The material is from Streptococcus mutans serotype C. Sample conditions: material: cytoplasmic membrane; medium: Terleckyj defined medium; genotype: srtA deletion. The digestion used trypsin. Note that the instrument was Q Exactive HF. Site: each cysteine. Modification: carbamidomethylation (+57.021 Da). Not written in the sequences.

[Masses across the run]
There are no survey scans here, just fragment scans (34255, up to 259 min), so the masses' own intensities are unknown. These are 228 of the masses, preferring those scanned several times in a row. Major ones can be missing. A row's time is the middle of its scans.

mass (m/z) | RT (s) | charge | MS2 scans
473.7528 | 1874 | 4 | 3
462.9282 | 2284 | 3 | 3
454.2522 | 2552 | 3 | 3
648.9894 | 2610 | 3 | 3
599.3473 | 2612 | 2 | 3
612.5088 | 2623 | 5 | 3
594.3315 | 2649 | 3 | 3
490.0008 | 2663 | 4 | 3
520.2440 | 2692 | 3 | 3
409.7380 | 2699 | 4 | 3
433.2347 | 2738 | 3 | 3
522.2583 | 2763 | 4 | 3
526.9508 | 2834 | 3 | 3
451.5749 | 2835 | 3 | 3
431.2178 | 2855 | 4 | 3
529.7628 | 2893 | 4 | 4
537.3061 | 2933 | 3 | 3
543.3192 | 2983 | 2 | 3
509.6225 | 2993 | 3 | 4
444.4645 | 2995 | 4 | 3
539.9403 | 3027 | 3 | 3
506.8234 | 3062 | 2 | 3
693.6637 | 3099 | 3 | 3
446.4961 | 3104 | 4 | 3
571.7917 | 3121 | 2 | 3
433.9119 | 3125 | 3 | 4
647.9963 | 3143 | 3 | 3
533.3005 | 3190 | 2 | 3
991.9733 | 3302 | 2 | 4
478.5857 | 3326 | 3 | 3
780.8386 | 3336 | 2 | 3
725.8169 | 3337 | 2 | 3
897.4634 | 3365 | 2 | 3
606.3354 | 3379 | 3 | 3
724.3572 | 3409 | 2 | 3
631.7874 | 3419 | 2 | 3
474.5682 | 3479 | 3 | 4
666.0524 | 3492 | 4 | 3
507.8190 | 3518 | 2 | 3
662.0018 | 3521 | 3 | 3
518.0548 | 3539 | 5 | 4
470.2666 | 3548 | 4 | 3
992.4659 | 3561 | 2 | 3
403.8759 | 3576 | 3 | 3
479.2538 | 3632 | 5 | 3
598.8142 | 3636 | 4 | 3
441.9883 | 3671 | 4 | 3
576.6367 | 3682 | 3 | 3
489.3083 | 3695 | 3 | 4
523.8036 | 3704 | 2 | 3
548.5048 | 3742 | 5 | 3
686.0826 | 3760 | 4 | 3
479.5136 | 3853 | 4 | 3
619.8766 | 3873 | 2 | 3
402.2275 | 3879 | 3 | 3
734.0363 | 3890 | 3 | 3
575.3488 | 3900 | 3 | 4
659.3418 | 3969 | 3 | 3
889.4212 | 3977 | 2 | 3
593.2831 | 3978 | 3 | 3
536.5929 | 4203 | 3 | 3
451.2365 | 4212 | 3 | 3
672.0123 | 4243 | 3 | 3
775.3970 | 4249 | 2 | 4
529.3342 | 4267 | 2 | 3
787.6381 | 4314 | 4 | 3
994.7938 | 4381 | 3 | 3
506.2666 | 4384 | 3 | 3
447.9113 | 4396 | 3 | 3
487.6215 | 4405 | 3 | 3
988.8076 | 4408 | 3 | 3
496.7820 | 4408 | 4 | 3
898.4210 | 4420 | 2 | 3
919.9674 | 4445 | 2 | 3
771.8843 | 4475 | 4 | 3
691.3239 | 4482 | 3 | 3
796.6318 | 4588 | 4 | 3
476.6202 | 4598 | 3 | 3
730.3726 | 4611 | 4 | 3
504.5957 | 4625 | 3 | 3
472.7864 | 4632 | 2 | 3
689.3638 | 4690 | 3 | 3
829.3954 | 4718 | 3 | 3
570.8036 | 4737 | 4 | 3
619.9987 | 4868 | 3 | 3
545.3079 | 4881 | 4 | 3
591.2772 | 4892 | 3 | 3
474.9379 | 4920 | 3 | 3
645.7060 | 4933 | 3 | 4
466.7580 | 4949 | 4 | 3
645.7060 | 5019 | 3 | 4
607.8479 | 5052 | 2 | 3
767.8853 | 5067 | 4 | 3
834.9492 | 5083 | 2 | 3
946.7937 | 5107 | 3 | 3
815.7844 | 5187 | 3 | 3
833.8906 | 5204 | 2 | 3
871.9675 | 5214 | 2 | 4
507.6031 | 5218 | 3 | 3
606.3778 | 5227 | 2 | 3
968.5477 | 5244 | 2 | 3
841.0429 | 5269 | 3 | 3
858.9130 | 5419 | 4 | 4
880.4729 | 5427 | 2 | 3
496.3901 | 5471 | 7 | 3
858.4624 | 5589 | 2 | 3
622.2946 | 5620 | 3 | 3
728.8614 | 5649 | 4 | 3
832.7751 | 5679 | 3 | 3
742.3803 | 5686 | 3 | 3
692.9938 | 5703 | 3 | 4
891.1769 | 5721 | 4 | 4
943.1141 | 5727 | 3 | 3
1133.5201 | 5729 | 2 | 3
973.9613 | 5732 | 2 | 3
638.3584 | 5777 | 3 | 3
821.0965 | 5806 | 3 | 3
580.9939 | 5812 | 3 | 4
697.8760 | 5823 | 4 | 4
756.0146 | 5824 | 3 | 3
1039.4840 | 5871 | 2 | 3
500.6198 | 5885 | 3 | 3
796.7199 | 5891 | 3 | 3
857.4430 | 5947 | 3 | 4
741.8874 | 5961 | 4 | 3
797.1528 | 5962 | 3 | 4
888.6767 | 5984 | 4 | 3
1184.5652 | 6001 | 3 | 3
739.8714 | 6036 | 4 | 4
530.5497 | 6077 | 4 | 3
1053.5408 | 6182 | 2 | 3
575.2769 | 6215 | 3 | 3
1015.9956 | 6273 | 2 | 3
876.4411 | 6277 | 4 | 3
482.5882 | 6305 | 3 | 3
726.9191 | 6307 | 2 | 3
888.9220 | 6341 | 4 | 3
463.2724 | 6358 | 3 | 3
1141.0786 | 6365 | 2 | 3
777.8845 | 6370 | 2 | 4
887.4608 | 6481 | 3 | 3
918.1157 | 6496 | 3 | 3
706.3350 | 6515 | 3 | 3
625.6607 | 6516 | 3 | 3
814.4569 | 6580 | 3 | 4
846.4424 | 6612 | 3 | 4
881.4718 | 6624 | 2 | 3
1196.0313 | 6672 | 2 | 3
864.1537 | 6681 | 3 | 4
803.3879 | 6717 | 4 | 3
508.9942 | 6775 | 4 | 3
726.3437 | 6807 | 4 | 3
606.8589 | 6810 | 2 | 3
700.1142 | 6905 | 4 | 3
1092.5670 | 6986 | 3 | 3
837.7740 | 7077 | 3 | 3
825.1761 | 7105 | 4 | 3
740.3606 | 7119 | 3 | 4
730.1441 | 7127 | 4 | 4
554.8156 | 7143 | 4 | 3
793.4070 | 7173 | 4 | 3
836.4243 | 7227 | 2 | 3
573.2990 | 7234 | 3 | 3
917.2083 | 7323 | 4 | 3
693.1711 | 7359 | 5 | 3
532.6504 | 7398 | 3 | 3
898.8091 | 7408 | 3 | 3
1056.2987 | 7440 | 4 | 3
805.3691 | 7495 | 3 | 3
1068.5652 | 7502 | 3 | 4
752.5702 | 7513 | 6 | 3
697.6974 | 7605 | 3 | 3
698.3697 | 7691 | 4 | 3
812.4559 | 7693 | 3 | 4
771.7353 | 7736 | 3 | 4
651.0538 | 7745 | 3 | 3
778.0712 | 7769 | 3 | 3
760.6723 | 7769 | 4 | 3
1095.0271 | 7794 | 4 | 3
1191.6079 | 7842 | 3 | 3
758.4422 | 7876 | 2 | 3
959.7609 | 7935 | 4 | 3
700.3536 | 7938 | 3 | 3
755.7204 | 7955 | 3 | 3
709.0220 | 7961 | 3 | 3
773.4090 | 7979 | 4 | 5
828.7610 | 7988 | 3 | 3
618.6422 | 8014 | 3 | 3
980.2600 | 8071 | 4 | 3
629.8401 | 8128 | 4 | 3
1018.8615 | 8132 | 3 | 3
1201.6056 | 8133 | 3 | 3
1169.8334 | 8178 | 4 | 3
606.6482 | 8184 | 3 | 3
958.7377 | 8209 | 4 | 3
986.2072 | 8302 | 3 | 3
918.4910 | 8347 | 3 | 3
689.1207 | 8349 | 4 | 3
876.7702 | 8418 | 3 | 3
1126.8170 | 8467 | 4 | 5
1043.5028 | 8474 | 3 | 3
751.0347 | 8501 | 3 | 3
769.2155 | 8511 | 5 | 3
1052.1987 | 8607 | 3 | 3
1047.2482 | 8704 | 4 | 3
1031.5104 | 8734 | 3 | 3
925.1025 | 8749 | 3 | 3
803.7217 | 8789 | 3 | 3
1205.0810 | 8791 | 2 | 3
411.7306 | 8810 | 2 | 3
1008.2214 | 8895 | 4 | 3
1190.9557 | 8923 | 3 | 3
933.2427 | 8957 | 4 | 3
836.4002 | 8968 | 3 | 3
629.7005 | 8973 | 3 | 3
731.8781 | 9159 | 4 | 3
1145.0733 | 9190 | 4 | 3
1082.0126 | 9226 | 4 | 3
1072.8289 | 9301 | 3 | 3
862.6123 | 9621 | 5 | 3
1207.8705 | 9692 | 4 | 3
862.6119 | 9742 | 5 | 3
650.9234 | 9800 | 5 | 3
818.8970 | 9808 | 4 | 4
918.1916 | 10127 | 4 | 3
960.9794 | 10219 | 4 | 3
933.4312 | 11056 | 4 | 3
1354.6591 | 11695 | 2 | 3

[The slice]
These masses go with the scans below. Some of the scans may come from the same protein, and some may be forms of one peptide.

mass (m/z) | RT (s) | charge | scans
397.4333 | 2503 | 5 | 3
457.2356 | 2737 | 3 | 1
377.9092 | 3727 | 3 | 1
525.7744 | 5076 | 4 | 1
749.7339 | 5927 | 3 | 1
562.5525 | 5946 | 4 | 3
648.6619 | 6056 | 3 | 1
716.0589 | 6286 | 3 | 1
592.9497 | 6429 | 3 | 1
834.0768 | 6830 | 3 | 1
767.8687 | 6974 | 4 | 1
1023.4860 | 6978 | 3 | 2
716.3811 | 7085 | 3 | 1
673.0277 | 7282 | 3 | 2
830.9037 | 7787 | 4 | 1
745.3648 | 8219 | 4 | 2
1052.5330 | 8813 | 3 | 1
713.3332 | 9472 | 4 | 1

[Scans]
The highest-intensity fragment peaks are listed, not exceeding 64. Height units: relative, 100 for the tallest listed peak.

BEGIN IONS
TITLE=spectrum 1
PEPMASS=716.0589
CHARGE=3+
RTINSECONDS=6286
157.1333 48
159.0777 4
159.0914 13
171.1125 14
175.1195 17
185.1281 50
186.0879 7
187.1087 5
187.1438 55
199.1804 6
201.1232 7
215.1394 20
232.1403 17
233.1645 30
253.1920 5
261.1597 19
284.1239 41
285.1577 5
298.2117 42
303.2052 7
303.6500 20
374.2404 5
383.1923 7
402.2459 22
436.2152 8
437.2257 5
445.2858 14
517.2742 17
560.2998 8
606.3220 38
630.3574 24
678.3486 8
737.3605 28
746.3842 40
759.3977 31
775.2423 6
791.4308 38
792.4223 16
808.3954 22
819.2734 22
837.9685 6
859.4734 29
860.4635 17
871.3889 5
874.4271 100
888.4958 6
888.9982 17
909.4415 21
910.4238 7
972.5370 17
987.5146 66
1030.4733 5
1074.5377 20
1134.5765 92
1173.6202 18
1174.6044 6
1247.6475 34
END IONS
Peaks accounted for:
y3+ +GVK: 303.2052
y5+ +EQ: 560.2998
y6+ +W: 746.3842
y7+ +I: 859.4734
y8+ +L: 972.5370
b6+: 678.3486
b7+ +L: 791.4308
b8+ +P: 888.4958
b10+ +AD: 1074.5377
b11+ +V: 1173.6202
Imm-W: 159.0914
Call: KYADSLLPADVLIWEQGVK via the M+1 peak
How sure: firm
From: M20/M25/M40 family metallo-hydrolase (IGS65_008925, A0AAX1K211)

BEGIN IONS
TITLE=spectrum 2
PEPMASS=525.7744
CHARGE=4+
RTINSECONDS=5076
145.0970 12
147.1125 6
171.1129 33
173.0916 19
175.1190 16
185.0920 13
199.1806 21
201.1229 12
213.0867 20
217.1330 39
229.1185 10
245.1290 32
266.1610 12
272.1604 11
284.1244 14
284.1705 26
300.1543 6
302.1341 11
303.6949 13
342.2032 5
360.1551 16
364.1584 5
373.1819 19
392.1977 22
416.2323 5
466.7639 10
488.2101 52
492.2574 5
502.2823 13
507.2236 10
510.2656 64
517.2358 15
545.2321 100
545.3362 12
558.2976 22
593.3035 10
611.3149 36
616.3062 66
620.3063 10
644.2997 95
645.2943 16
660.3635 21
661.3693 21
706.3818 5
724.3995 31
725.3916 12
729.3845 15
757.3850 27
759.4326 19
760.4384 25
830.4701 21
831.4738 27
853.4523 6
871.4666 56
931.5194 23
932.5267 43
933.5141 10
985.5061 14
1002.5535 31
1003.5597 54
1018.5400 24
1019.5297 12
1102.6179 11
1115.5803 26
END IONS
Peaks accounted for:
y1+ +K: 147.1125
y2+ +H: 284.1705
y4+ +PE: 510.2656
y5+ +T: 611.3149
y6+ +L: 724.3995
y7+ +F: 871.4666
y8+ +F: 1018.5400
y9+ +P: 1115.5803
y9++: 558.2976
b3+ +RSE: 373.1819
b4+ +N[Deamidated]: 488.2101
b5+ +G: 545.2321
b6+ +V: 644.2997
b7+ +I: 757.3850
y2-H2O+: 266.1610
y4-H2O+: 492.2574
y5-H2O+: 593.3035
y6-H2O+: 706.3818
a5+: 517.2358
a6+: 616.3062
a7+: 729.3845
int(DP-CO): 185.0920
int(ID-CO): 201.1229
int(DP): 213.0867
int(PF-CO): 217.1330
int(ID): 229.1185
int(PF): 245.1290
int(IID): 342.2032
int(DPF): 360.1551
int(PEH): 364.1584
int(PFF): 392.1977
int(DPFF): 507.2236
Call: RSEN[Deamidated]GVIIDPFFLTPEHK
How sure: good
From: Inosine-5'-monophosphate dehydrogenase (guaB, A0AAX1K1D5)

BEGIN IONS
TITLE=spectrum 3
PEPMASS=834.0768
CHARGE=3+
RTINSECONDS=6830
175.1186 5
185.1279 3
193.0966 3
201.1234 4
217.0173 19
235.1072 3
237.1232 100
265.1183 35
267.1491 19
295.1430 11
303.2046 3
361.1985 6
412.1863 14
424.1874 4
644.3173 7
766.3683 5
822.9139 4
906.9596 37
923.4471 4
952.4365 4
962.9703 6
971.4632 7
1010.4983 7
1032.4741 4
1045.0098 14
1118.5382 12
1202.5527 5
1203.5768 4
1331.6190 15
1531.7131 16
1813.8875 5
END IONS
Peaks accounted for:
y3+ +GVK: 303.2046
y9+: 923.4471
y10+ +S: 1010.4983
y13+ +E[Cation:Na]GL: 1331.6190
y15+ +SI: 1531.7131
y15++: 766.3683
y16++ +L: 822.9139
y18++ +PA: 906.9596
y19++ +E: 971.4632
y20++ +F: 1045.0098
y21++ +F: 1118.5382
b2+ +TY: 265.1183
b3+ +F: 412.1863
y19-NH3++: 962.9703
a2+: 237.1232
int(AL): 185.1279
int(LS): 201.1234
int(FF-CO): 267.1491
int(FF): 295.1430
int(FFE): 424.1874
Call: TYFFEPALSIEGLSSGYQGQGVK plus a sodium ion in place of a proton (+21.982 Da), site not determined
How sure: tentative
From: M20/M25/M40 family metallo-hydrolase (IGS65_008925, A0AAX1K211), if the peptide is right

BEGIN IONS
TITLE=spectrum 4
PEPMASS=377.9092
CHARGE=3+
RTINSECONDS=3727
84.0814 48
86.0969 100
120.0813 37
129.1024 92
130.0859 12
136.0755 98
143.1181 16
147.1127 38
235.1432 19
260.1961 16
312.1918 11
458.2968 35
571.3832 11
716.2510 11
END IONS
Peaks accounted for:
y1+ +K: 147.1127
y2+ +L: 260.1961
y4+ +PT: 458.2968
y5+ +L: 571.3832
y1-H2O+: 129.1024
y1-NH3+: 130.0859
a2+: 235.1432
int(LPT): 312.1918
Imm-K-NH3: 84.0814
Imm-L/I: 86.0969
Imm-Y: 136.0755
Call: VYGLKLPTLK
How sure: good
From: M20/M25/M40 family metallo-hydrolase (IGS65_008925, A0AAX1K211)

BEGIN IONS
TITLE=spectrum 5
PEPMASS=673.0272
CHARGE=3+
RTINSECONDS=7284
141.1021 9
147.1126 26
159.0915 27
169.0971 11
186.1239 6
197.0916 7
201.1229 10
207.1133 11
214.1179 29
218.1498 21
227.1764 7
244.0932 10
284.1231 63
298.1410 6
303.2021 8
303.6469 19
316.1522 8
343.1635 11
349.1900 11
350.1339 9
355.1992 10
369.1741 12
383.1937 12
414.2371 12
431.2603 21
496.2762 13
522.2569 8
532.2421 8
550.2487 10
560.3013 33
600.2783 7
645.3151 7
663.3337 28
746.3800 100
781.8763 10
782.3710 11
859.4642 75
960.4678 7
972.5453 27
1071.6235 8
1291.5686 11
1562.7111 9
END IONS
Peaks accounted for:
y1+ +K: 147.1126
y3+ +GV: 303.2021
y4+ +Q: 431.2603
y5+ +E: 560.3013
y6+ +W: 746.3800
y7+ +I: 859.4642
y8+ +L: 972.5453
y9+ +V: 1071.6235
b3+ +YAD: 350.1339
b5+ +SL: 550.2487
b6+ +L: 663.3337
y4-NH3+: 414.2371
b5-H2O+: 532.2421
a2+: 207.1133
a5+: 522.2569
int(PA-CO): 141.1021
int(PA): 169.0971
int(SL): 201.1229
int(LL): 227.1764
int(PAD): 284.1231
int(DSL-H2O): 298.1410
int(DSL): 316.1522
int(PADV): 383.1937
int(PADVL): 496.2762
Imm-W: 159.0915
Call: YADSLLPADVLIWEQGVK
How sure: firm
From: M20/M25/M40 family metallo-hydrolase (IGS65_008925, A0AAX1K211)

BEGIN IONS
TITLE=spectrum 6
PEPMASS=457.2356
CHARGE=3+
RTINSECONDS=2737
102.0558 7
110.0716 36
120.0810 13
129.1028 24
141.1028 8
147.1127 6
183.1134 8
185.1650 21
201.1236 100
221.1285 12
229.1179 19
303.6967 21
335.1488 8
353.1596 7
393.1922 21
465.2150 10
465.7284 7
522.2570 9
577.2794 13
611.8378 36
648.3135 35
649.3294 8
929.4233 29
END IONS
Peaks accounted for:
y2+ +CR: 335.1488
y4+ +IE: 577.2794
y5+ +A: 648.3135
y6++ +H: 393.1922
y8+ +SG: 929.4233
y8++: 465.2150
b2+ +DI: 229.1179
a2+: 201.1236
Imm-E: 102.0558
Imm-H: 110.0716
Call: DIVISGHAIECR
How sure: firm
From: Biotin carboxylase (accC, Q8DSN9)

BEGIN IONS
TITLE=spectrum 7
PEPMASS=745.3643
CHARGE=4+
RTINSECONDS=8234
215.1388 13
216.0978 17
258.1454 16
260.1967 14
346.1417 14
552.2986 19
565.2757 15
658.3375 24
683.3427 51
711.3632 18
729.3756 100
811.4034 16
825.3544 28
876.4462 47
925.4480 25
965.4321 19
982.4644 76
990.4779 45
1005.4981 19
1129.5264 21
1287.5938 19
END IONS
Peaks accounted for:
y4+: 552.2986
y5+ +M: 683.3427
y7+ +GA: 811.4034
y8+ +N: 925.4480
y9+ +G: 982.4644
y10+ +F: 1129.5264
y10++: 565.2757
y12+ +SA: 1287.5938
b2+ +KE: 258.1454
b6+: 658.3375
b7+ +A: 729.3756
b8+ +F: 876.4462
b9+ +E: 1005.4981
y9-NH3+: 965.4321
b7-H2O+: 711.3632
b19-NH3++: 990.4779
int(LT): 215.1388
int(SQ): 216.0978
Call: KEDLTAAFESASQEALSAFGNGAMYLEK
How sure: good
From: Biotin carboxylase (accC, Q8DSN9)

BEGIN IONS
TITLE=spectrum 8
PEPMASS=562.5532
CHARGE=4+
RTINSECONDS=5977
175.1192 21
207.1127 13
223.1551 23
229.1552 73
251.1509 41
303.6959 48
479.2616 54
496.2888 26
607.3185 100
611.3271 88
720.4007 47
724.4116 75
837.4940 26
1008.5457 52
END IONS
Peaks accounted for:
y1+ +R: 175.1192
y5+: 611.3271
y6+ +I: 724.4116
y7+ +I: 837.4940
b2+ +HI: 251.1509
b4+ +EV: 479.2616
b5+ +Q: 607.3185
b6+ +I: 720.4007
a2+: 223.1551
Call: HIEVQILGDSFGNIIHLGER
How sure: good
From: Biotin carboxylase (accC, Q8DSN9)

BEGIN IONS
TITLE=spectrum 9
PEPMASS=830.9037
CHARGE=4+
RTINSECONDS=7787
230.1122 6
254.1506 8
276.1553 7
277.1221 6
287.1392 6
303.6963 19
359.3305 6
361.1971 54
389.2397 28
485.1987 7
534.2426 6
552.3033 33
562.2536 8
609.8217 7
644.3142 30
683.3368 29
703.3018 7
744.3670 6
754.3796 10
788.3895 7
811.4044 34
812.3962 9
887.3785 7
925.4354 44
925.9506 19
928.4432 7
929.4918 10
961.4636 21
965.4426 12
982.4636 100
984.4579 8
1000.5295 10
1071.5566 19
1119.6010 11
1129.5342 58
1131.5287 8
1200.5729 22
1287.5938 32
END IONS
Relative to scan 7, this peptide measures about 342.16 Da heavier. Recurring here: scan 7's y4+, y5+, y7+, y8+, y9+, y10+ and y12+. Moved by the same mass: scan 7's b7+ to 1071.5566 (b10+ here).
Peaks accounted for:
y2+ +EK: 276.1553
y3+ +L: 389.2397
y4+ +Y: 552.3033
y5+ +M: 683.3368
y6+ +A: 754.3796
y7+ +G: 811.4044
y8+ +N: 925.4354
y9+ +G: 982.4636
y10+ +F: 1129.5342
y11+ +A: 1200.5729
y12+ +S: 1287.5938
b8+: 929.4918
b9+ +A: 1000.5295
b10+ +A: 1071.5566
b11++ +F: 609.8217
y9-NH3+: 965.4426
b14-H2O++: 744.3670
Call: VDKKEDLTAAFESASQEALSAFGNGAMYLEK
How sure: firm
From: Biotin carboxylase (accC, Q8DSN9)

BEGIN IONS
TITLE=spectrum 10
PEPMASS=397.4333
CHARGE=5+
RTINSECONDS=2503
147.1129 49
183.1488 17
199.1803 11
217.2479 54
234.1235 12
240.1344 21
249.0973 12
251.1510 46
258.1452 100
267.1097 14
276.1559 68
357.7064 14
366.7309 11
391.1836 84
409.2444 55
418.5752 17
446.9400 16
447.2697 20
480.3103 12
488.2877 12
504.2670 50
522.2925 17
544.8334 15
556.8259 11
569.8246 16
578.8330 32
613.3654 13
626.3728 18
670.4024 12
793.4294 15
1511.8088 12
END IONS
Peaks accounted for:
y1+ +K: 147.1129
y2+ +E: 276.1559
y3+ +D: 391.1836
y4+ +I: 504.2670
y6++ +PL: 357.7064
b9++: 578.8330
y2-H2O+: 258.1452
b9-H2O++: 569.8246
b10-H2O++: 626.3728
a2+: 199.1803
int(HE-H2O): 249.0973
int(LH): 251.1510
int(HE): 267.1097
Call: ILHEHRIEKLPLIDEK
How sure: good
From: Inosine-5'-monophosphate dehydrogenase (guaB, A0AAX1K1D5)

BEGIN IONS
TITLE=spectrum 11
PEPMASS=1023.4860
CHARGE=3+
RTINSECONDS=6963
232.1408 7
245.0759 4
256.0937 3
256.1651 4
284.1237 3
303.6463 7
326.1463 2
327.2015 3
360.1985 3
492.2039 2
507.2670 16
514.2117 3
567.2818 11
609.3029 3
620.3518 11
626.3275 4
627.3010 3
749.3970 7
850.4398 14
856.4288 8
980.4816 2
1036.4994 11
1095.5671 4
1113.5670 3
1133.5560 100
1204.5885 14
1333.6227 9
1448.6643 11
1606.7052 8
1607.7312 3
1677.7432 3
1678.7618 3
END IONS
Peaks accounted for:
y2+ +GR: 232.1408
y3+ +Q: 360.1985
y4+ +F: 507.2670
y5+ +I: 620.3518
y6+ +E: 749.3970
y7+ +T: 850.4398
y9+ +GE: 1036.4994
y10+ +P: 1133.5560
y10++: 567.2818
y11+ +A: 1204.5885
y12+ +E: 1333.6227
y13+ +D: 1448.6643
y15+ +GT: 1606.7052
y16+ +A: 1677.7432
b3+ +ALA: 256.1651
b4+ +A: 327.2015
b8+: 626.3275
b10+ +VM: 856.4288
b13+ +LGS: 1113.5670
b8-NH3+: 609.3029
b13-H2O+: 1095.5671
int(DE): 245.0759
int(PGE): 284.1237
int(PGETE): 514.2117
int(PGETEI): 627.3010
Call: ALAAGGNAVMLGSMFAGTDEAPGETEIFQGR
How sure: firm
From: Inosine-5'-monophosphate dehydrogenase (guaB, A0AAX1K1D5)

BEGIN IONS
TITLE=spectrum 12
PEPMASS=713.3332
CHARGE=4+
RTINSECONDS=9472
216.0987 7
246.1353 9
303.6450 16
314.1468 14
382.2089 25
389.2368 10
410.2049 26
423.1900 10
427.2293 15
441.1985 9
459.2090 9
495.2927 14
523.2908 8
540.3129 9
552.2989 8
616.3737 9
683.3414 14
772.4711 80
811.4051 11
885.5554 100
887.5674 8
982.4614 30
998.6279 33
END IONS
Compared with scan 7, the neutral mass is about 128.12 Da lighter. Shared peaks include scan 7's y4+, y5+, y7+ and y9+.
Peaks accounted for:
y3+ +LEK: 389.2368
y4+ +Y: 552.2989
y5+ +M: 683.3414
y7+ +GA: 811.4051
y9+ +GN: 982.4614
b4+: 459.2090
b4-H2O+: 441.1985
Call: EDLTAAFESASQEALSAFGNGAMYLEK
How sure: tentative
From: Biotin carboxylase (accC, Q8DSN9), if the peptide is right
Further peaks fit a co-eluting peptide: LGANAILGVSIAVAR, 2+, precursor 712.93. Ions: b5+ 427.2293, b6+ 540.3129, y6+ 616.3737, y10+ 998.6279

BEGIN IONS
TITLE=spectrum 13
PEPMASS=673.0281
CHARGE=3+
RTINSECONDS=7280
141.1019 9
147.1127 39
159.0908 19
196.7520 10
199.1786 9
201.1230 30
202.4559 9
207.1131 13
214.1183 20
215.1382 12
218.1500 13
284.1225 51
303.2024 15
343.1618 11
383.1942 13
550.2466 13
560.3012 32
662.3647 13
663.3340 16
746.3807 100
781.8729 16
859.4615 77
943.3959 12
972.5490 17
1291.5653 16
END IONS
Same precursor as scan 5 and at about the same time. Shared peaks include scan 5's b5+, b6+, y1+, y3+, y5+, y6+, y7+ and y8+.
Peaks accounted for:
y1+ +K: 147.1127
y3+ +GV: 303.2024
y5+ +EQ: 560.3012
y6+ +W: 746.3807
y7+ +I: 859.4615
y8+ +L: 972.5490
b5+: 550.2466
b6+ +L: 663.3340
a2+: 207.1131
int(SL): 201.1230
int(PAD): 284.1225
int(PADV): 383.1942
Imm-W: 159.0908
Call: YADSLLPADVLIWEQGVK
How sure: good
From: M20/M25/M40 family metallo-hydrolase (IGS65_008925, A0AAX1K211)

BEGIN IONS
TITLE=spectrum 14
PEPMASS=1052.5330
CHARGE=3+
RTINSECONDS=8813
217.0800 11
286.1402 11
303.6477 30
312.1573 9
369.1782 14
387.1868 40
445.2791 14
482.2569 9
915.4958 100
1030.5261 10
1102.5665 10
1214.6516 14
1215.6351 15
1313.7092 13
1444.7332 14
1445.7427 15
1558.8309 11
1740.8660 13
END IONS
Peaks accounted for:
y4+: 445.2791
y8+: 915.4958
y9+ +D: 1030.5261
y11+ +LA: 1214.6516
y12+ +V: 1313.7092
y13+ +M: 1444.7332
b3+ +AVD: 286.1402
b4+ +T: 387.1868
b4-H2O+: 369.1782
b5-H2O+: 482.2569
int(DT): 217.0800
y13+ iso1: 1445.7427
Call: AVDTLGEEAAAVFDAHLMVLADPEMIGQIK via the M+1 peak
How sure: good
From: Phosphoenolpyruvate-protein phosphotransferase (ptsI, P45595)

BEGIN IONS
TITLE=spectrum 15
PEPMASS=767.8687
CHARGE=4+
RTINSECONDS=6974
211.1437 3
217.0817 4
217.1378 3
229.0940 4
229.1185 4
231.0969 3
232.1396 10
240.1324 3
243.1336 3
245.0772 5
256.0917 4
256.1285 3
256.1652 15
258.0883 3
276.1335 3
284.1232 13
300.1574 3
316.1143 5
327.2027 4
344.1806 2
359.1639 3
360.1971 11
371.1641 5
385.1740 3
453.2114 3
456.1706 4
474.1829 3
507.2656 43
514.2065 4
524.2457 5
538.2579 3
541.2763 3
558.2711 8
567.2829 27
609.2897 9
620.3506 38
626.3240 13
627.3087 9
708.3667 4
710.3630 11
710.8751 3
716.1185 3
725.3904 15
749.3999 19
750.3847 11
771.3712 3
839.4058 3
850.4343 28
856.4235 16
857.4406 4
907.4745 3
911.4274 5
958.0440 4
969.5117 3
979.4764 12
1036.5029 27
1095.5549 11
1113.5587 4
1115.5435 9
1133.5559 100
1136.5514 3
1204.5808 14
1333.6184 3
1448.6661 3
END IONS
Same neutral mass as scan 11, in a different charge state and at about the same time. The peaks in common include that scan's y6+, y7+, y9+, y10+, y10++, y11+, y12+ and y13+.
Peaks accounted for:
y2+ +GR: 232.1396
y3+ +Q: 360.1971
y4+ +F: 507.2656
y5+ +I: 620.3506
y6+ +E: 749.3999
y7+ +T: 850.4343
y8+ +E: 979.4764
y9+ +G: 1036.5029
y10+ +P: 1133.5559
y10++: 567.2829
y11+ +A: 1204.5808
y12+ +E: 1333.6184
y13+ +D: 1448.6661
y16++ +AGT: 839.4058
b3+ +ALA: 256.1652
b4+ +A: 327.2027
b8+: 626.3240
b9+ +V: 725.3904
b10+ +M: 856.4235
b11+ +L: 969.5117
b13+ +GS: 1113.5587
y10-H2O+: 1115.5435
y10-H2O++: 558.2711
b7-NH3+: 538.2579
b8-NH3+: 609.2897
b9-NH3+: 708.3667
b13-H2O+: 1095.5549
int(TD): 217.0817
int(GGN): 229.0940
int(ET): 231.0969
int(EI): 243.1336
int(DE): 245.0772
int(FQ): 276.1335
int(PGE): 284.1232
int(DEA): 316.1143
int(TEI): 344.1806
Call: ALAAGGNAVMLGSMFAGTDEAPGETEIFQGR
How sure: firm
From: Inosine-5'-monophosphate dehydrogenase (guaB, A0AAX1K1D5)

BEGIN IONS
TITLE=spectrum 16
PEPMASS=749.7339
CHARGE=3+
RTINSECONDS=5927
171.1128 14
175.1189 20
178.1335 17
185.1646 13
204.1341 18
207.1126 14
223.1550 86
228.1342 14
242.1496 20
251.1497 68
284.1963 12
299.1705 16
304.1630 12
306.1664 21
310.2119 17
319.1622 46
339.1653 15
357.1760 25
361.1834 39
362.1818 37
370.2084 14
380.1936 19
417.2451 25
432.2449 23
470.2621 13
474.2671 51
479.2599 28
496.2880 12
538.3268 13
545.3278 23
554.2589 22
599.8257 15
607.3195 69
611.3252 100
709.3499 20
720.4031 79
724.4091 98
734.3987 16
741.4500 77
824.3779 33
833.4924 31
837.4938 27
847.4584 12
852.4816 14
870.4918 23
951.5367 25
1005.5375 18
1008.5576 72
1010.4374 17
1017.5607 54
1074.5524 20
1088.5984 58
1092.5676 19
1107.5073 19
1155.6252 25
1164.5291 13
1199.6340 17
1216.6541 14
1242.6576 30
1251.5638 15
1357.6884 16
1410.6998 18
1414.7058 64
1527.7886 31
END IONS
Same neutral mass as scan 8, in a different charge state. The peaks in common include scan 8's b2+, b4+, b5+, b6+, y1+, y5+, y6+ and y7+.
Peaks accounted for:
y1+ +R: 175.1189
y2+ +E: 304.1630
y3+ +G: 361.1834
y4+ +L: 474.2671
y5+ +H: 611.3252
y5++: 306.1664
y6+ +I: 724.4091
y7+ +I: 837.4938
y8+ +N: 951.5367
y9+ +G: 1008.5576
y10+ +F: 1155.6252
y11+ +S: 1242.6576
y12+ +D: 1357.6884
y13+ +G: 1414.7058
y14+ +L: 1527.7886
b2+ +HI: 251.1497
b3+ +E: 380.1936
b4+ +V: 479.2599
b5+ +Q: 607.3195
b6+ +I: 720.4031
b7+ +L: 833.4924
b7++: 417.2451
b9+ +GD: 1005.5375
b10+ +S: 1092.5676
b13+ +FGN: 1410.6998
b3-H2O+: 362.1818
b10-H2O+: 1074.5524
a2+: 223.1550
int(LG): 171.1128
int(VQ): 228.1342
int(QI): 242.1496
int(ILG): 284.1963
int(EVQ-H2O): 339.1653
int(EVQ): 357.1760
int(IEVQ): 470.2621
Call: HIEVQILGDSFGNIIHLGER
How sure: firm
From: Biotin carboxylase (accC, Q8DSN9)

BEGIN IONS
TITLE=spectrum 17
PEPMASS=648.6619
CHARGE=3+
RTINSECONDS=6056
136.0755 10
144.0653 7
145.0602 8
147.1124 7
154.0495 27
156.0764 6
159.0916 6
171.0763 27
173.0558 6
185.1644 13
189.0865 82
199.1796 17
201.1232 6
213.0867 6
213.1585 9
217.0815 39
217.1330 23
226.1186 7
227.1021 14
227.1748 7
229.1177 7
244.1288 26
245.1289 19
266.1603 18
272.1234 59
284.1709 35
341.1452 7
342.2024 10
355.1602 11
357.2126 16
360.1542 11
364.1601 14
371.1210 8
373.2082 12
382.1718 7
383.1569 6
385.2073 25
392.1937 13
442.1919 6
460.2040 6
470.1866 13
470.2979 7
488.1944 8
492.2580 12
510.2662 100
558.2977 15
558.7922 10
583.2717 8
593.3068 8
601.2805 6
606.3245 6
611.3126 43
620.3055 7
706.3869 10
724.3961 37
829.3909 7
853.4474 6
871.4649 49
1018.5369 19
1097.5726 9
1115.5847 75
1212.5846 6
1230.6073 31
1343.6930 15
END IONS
Compared with scan 2, this peptide measures about 156.10 Da lighter. Recurring here: that scan's y2+, y4+, y5+, y6+, y7+, y8+, y9+ and y9++. Shifted by that mass: that scan's b3+ to 217.0815 (b2+ here), b6+ to 488.1944 (b5+ here), b7+ to 601.2805 (b6+ here).
Peaks accounted for:
y1+ +K: 147.1124
y2+ +H: 284.1709
y4+ +PE: 510.2662
y5+ +T: 611.3126
y6+ +L: 724.3961
y7+ +F: 871.4649
y8+ +F: 1018.5369
y9+ +P: 1115.5847
y9++: 558.2977
y10+ +D: 1230.6073
y11+ +I: 1343.6930
b2+ +SE: 217.0815
b5+ +N[Deamidated]GV: 488.1944
b6+ +I: 601.2805
b8+ +ID: 829.3909
y2-H2O+: 266.1603
y4-H2O+: 492.2580
y5-H2O+: 593.3068
y6-H2O+: 706.3869
y7-H2O+: 853.4474
y9-H2O+: 1097.5726
b4-H2O+: 371.1210
b5-H2O+: 470.1866
b6-H2O+: 583.2717
a2+: 189.0865
a5+: 460.2040
int(N[Deamidated]G-CO): 145.0602
int(N[Deamidated]G): 173.0558
int(VI-CO): 185.1644
int(II-CO): 199.1796
int(ID-CO): 201.1232
int(DP): 213.0867
int(VI): 213.1585
int(PF-CO): 217.1330
int(PE): 227.1021
int(II): 227.1748
int(ID): 229.1177
int(PF): 245.1289
int(N[Deamidated]GV): 272.1234
int(IID): 342.2024
int(DPF): 360.1542
int(PEH): 364.1601
int(N[Deamidated]GVI): 385.2073
int(PFF): 392.1937
int(PFFLT): 606.3245
Call: SEN[Deamidated]GVIIDPFFLTPEHK
How sure: good
From: Inosine-5'-monophosphate dehydrogenase (guaB, A0AAX1K1D5)

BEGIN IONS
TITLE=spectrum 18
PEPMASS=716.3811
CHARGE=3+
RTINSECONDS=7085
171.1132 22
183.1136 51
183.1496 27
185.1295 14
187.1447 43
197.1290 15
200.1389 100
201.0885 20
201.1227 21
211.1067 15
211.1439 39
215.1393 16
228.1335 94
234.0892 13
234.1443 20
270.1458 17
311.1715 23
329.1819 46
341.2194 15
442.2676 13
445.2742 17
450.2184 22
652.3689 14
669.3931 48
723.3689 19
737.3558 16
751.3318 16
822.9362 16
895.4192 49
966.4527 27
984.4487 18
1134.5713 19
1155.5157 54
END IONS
Peaks accounted for:
y2+ +SK: 234.1443
y4+ +TD: 450.2184
y11+: 1155.5157
b2+ +NL: 228.1335
b3+ +T: 329.1819
b4+ +L: 442.2676
b6+ +NI: 669.3931
b2-NH3+: 211.1067
b3-H2O+: 311.1715
b6-NH3+: 652.3689
a2+: 200.1389
int(TV-H2O): 183.1136
int(IP-CO): 183.1496
int(LT-CO): 187.1447
int(LT-H2O): 197.1290
int(TV): 201.1227
int(IP): 211.1439
int(LT): 215.1393
int(LNI): 341.2194
Call: NLTLNIPIITAAM[Oxidation]DTVTDSK
How sure: good
From: Inosine-5'-monophosphate dehydrogenase (guaB, A0AAX1K1D5)

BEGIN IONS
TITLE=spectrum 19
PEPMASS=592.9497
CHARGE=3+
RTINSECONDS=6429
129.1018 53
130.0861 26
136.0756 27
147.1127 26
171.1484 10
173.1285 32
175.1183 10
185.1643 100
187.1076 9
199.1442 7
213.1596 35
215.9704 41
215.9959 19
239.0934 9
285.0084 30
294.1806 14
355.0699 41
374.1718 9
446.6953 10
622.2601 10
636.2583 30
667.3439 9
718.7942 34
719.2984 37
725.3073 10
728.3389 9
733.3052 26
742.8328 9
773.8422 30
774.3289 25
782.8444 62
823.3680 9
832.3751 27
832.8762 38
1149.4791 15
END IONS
Peaks accounted for: no assignments
Call: not identified

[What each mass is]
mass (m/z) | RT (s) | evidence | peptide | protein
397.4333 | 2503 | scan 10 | ILHEHRIEKLPLIDEK | guaB
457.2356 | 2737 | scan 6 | DIVISGHAIECR | accC
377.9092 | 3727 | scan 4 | VYGLKLPTLK | M20/M25/M40 family metallo-hydrolase (A0AAX1K211)
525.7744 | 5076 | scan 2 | RSEN[Deamidated]GVIIDPFFLTPEHK | guaB
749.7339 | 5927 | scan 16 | HIEVQILGDSFGNIIHLGER | accC
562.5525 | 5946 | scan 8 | HIEVQILGDSFGNIIHLGER | accC
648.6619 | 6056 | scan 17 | SEN[Deamidated]GVIIDPFFLTPEHK | guaB
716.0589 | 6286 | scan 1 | KYADSLLPADVLIWEQGVK via the M+1 peak | M20/M25/M40 family metallo-hydrolase (A0AAX1K211)
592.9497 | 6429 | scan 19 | unknown | -
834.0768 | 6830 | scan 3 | TYFFEPALSIEGLSSGYQGQGVK, carrying a sodium ion in place of a proton (+21.982 Da) at an undetermined site (only a guess) | M20/M25/M40 family metallo-hydrolase (A0AAX1K211), if the peptide is right
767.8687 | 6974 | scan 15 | ALAAGGNAVMLGSMFAGTDEAPGETEIFQGR | guaB
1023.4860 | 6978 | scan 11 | ALAAGGNAVMLGSMFAGTDEAPGETEIFQGR | guaB
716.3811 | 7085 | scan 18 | NLTLNIPIITAAM[Oxidation]DTVTDSK | guaB
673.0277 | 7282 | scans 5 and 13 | YADSLLPADVLIWEQGVK | M20/M25/M40 family metallo-hydrolase (A0AAX1K211)
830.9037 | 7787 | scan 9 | VDKKEDLTAAFESASQEALSAFGNGAMYLEK | accC
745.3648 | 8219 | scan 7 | KEDLTAAFESASQEALSAFGNGAMYLEK | accC
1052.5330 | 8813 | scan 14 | AVDTLGEEAAAVFDAHLMVLADPEMIGQIK via the M+1 peak | ptsI
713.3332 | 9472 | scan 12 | EDLTAAFESASQEALSAFGNGAMYLEK (uncertain) | accC, if the peptide is right

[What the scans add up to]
- Scans 1, 4, 5 and 13: 3 peptides of M20/M25/M40 family metallo-hydrolase (IGS65_008925, A0AAX1K211). These scans cover residues 170-188 and 280-289 of its 457 residues. Scan 3 may belong here too.
- Scans 2, 10, 11, 15, 17 and 18: 5 peptides of Inosine-5'-monophosphate dehydrogenase (guaB, A0AAX1K1D5). These scans cover residues 41-60, 92-109, 179-194 and 355-385 of its 493 residues.
- Scans 6, 7, 8, 9 and 16: 4 peptides of Biotin carboxylase (accC, Q8DSN9). These scans cover residues 171-201, 208-227 and 328-339 of its 456 residues. Scan 12 may belong here too.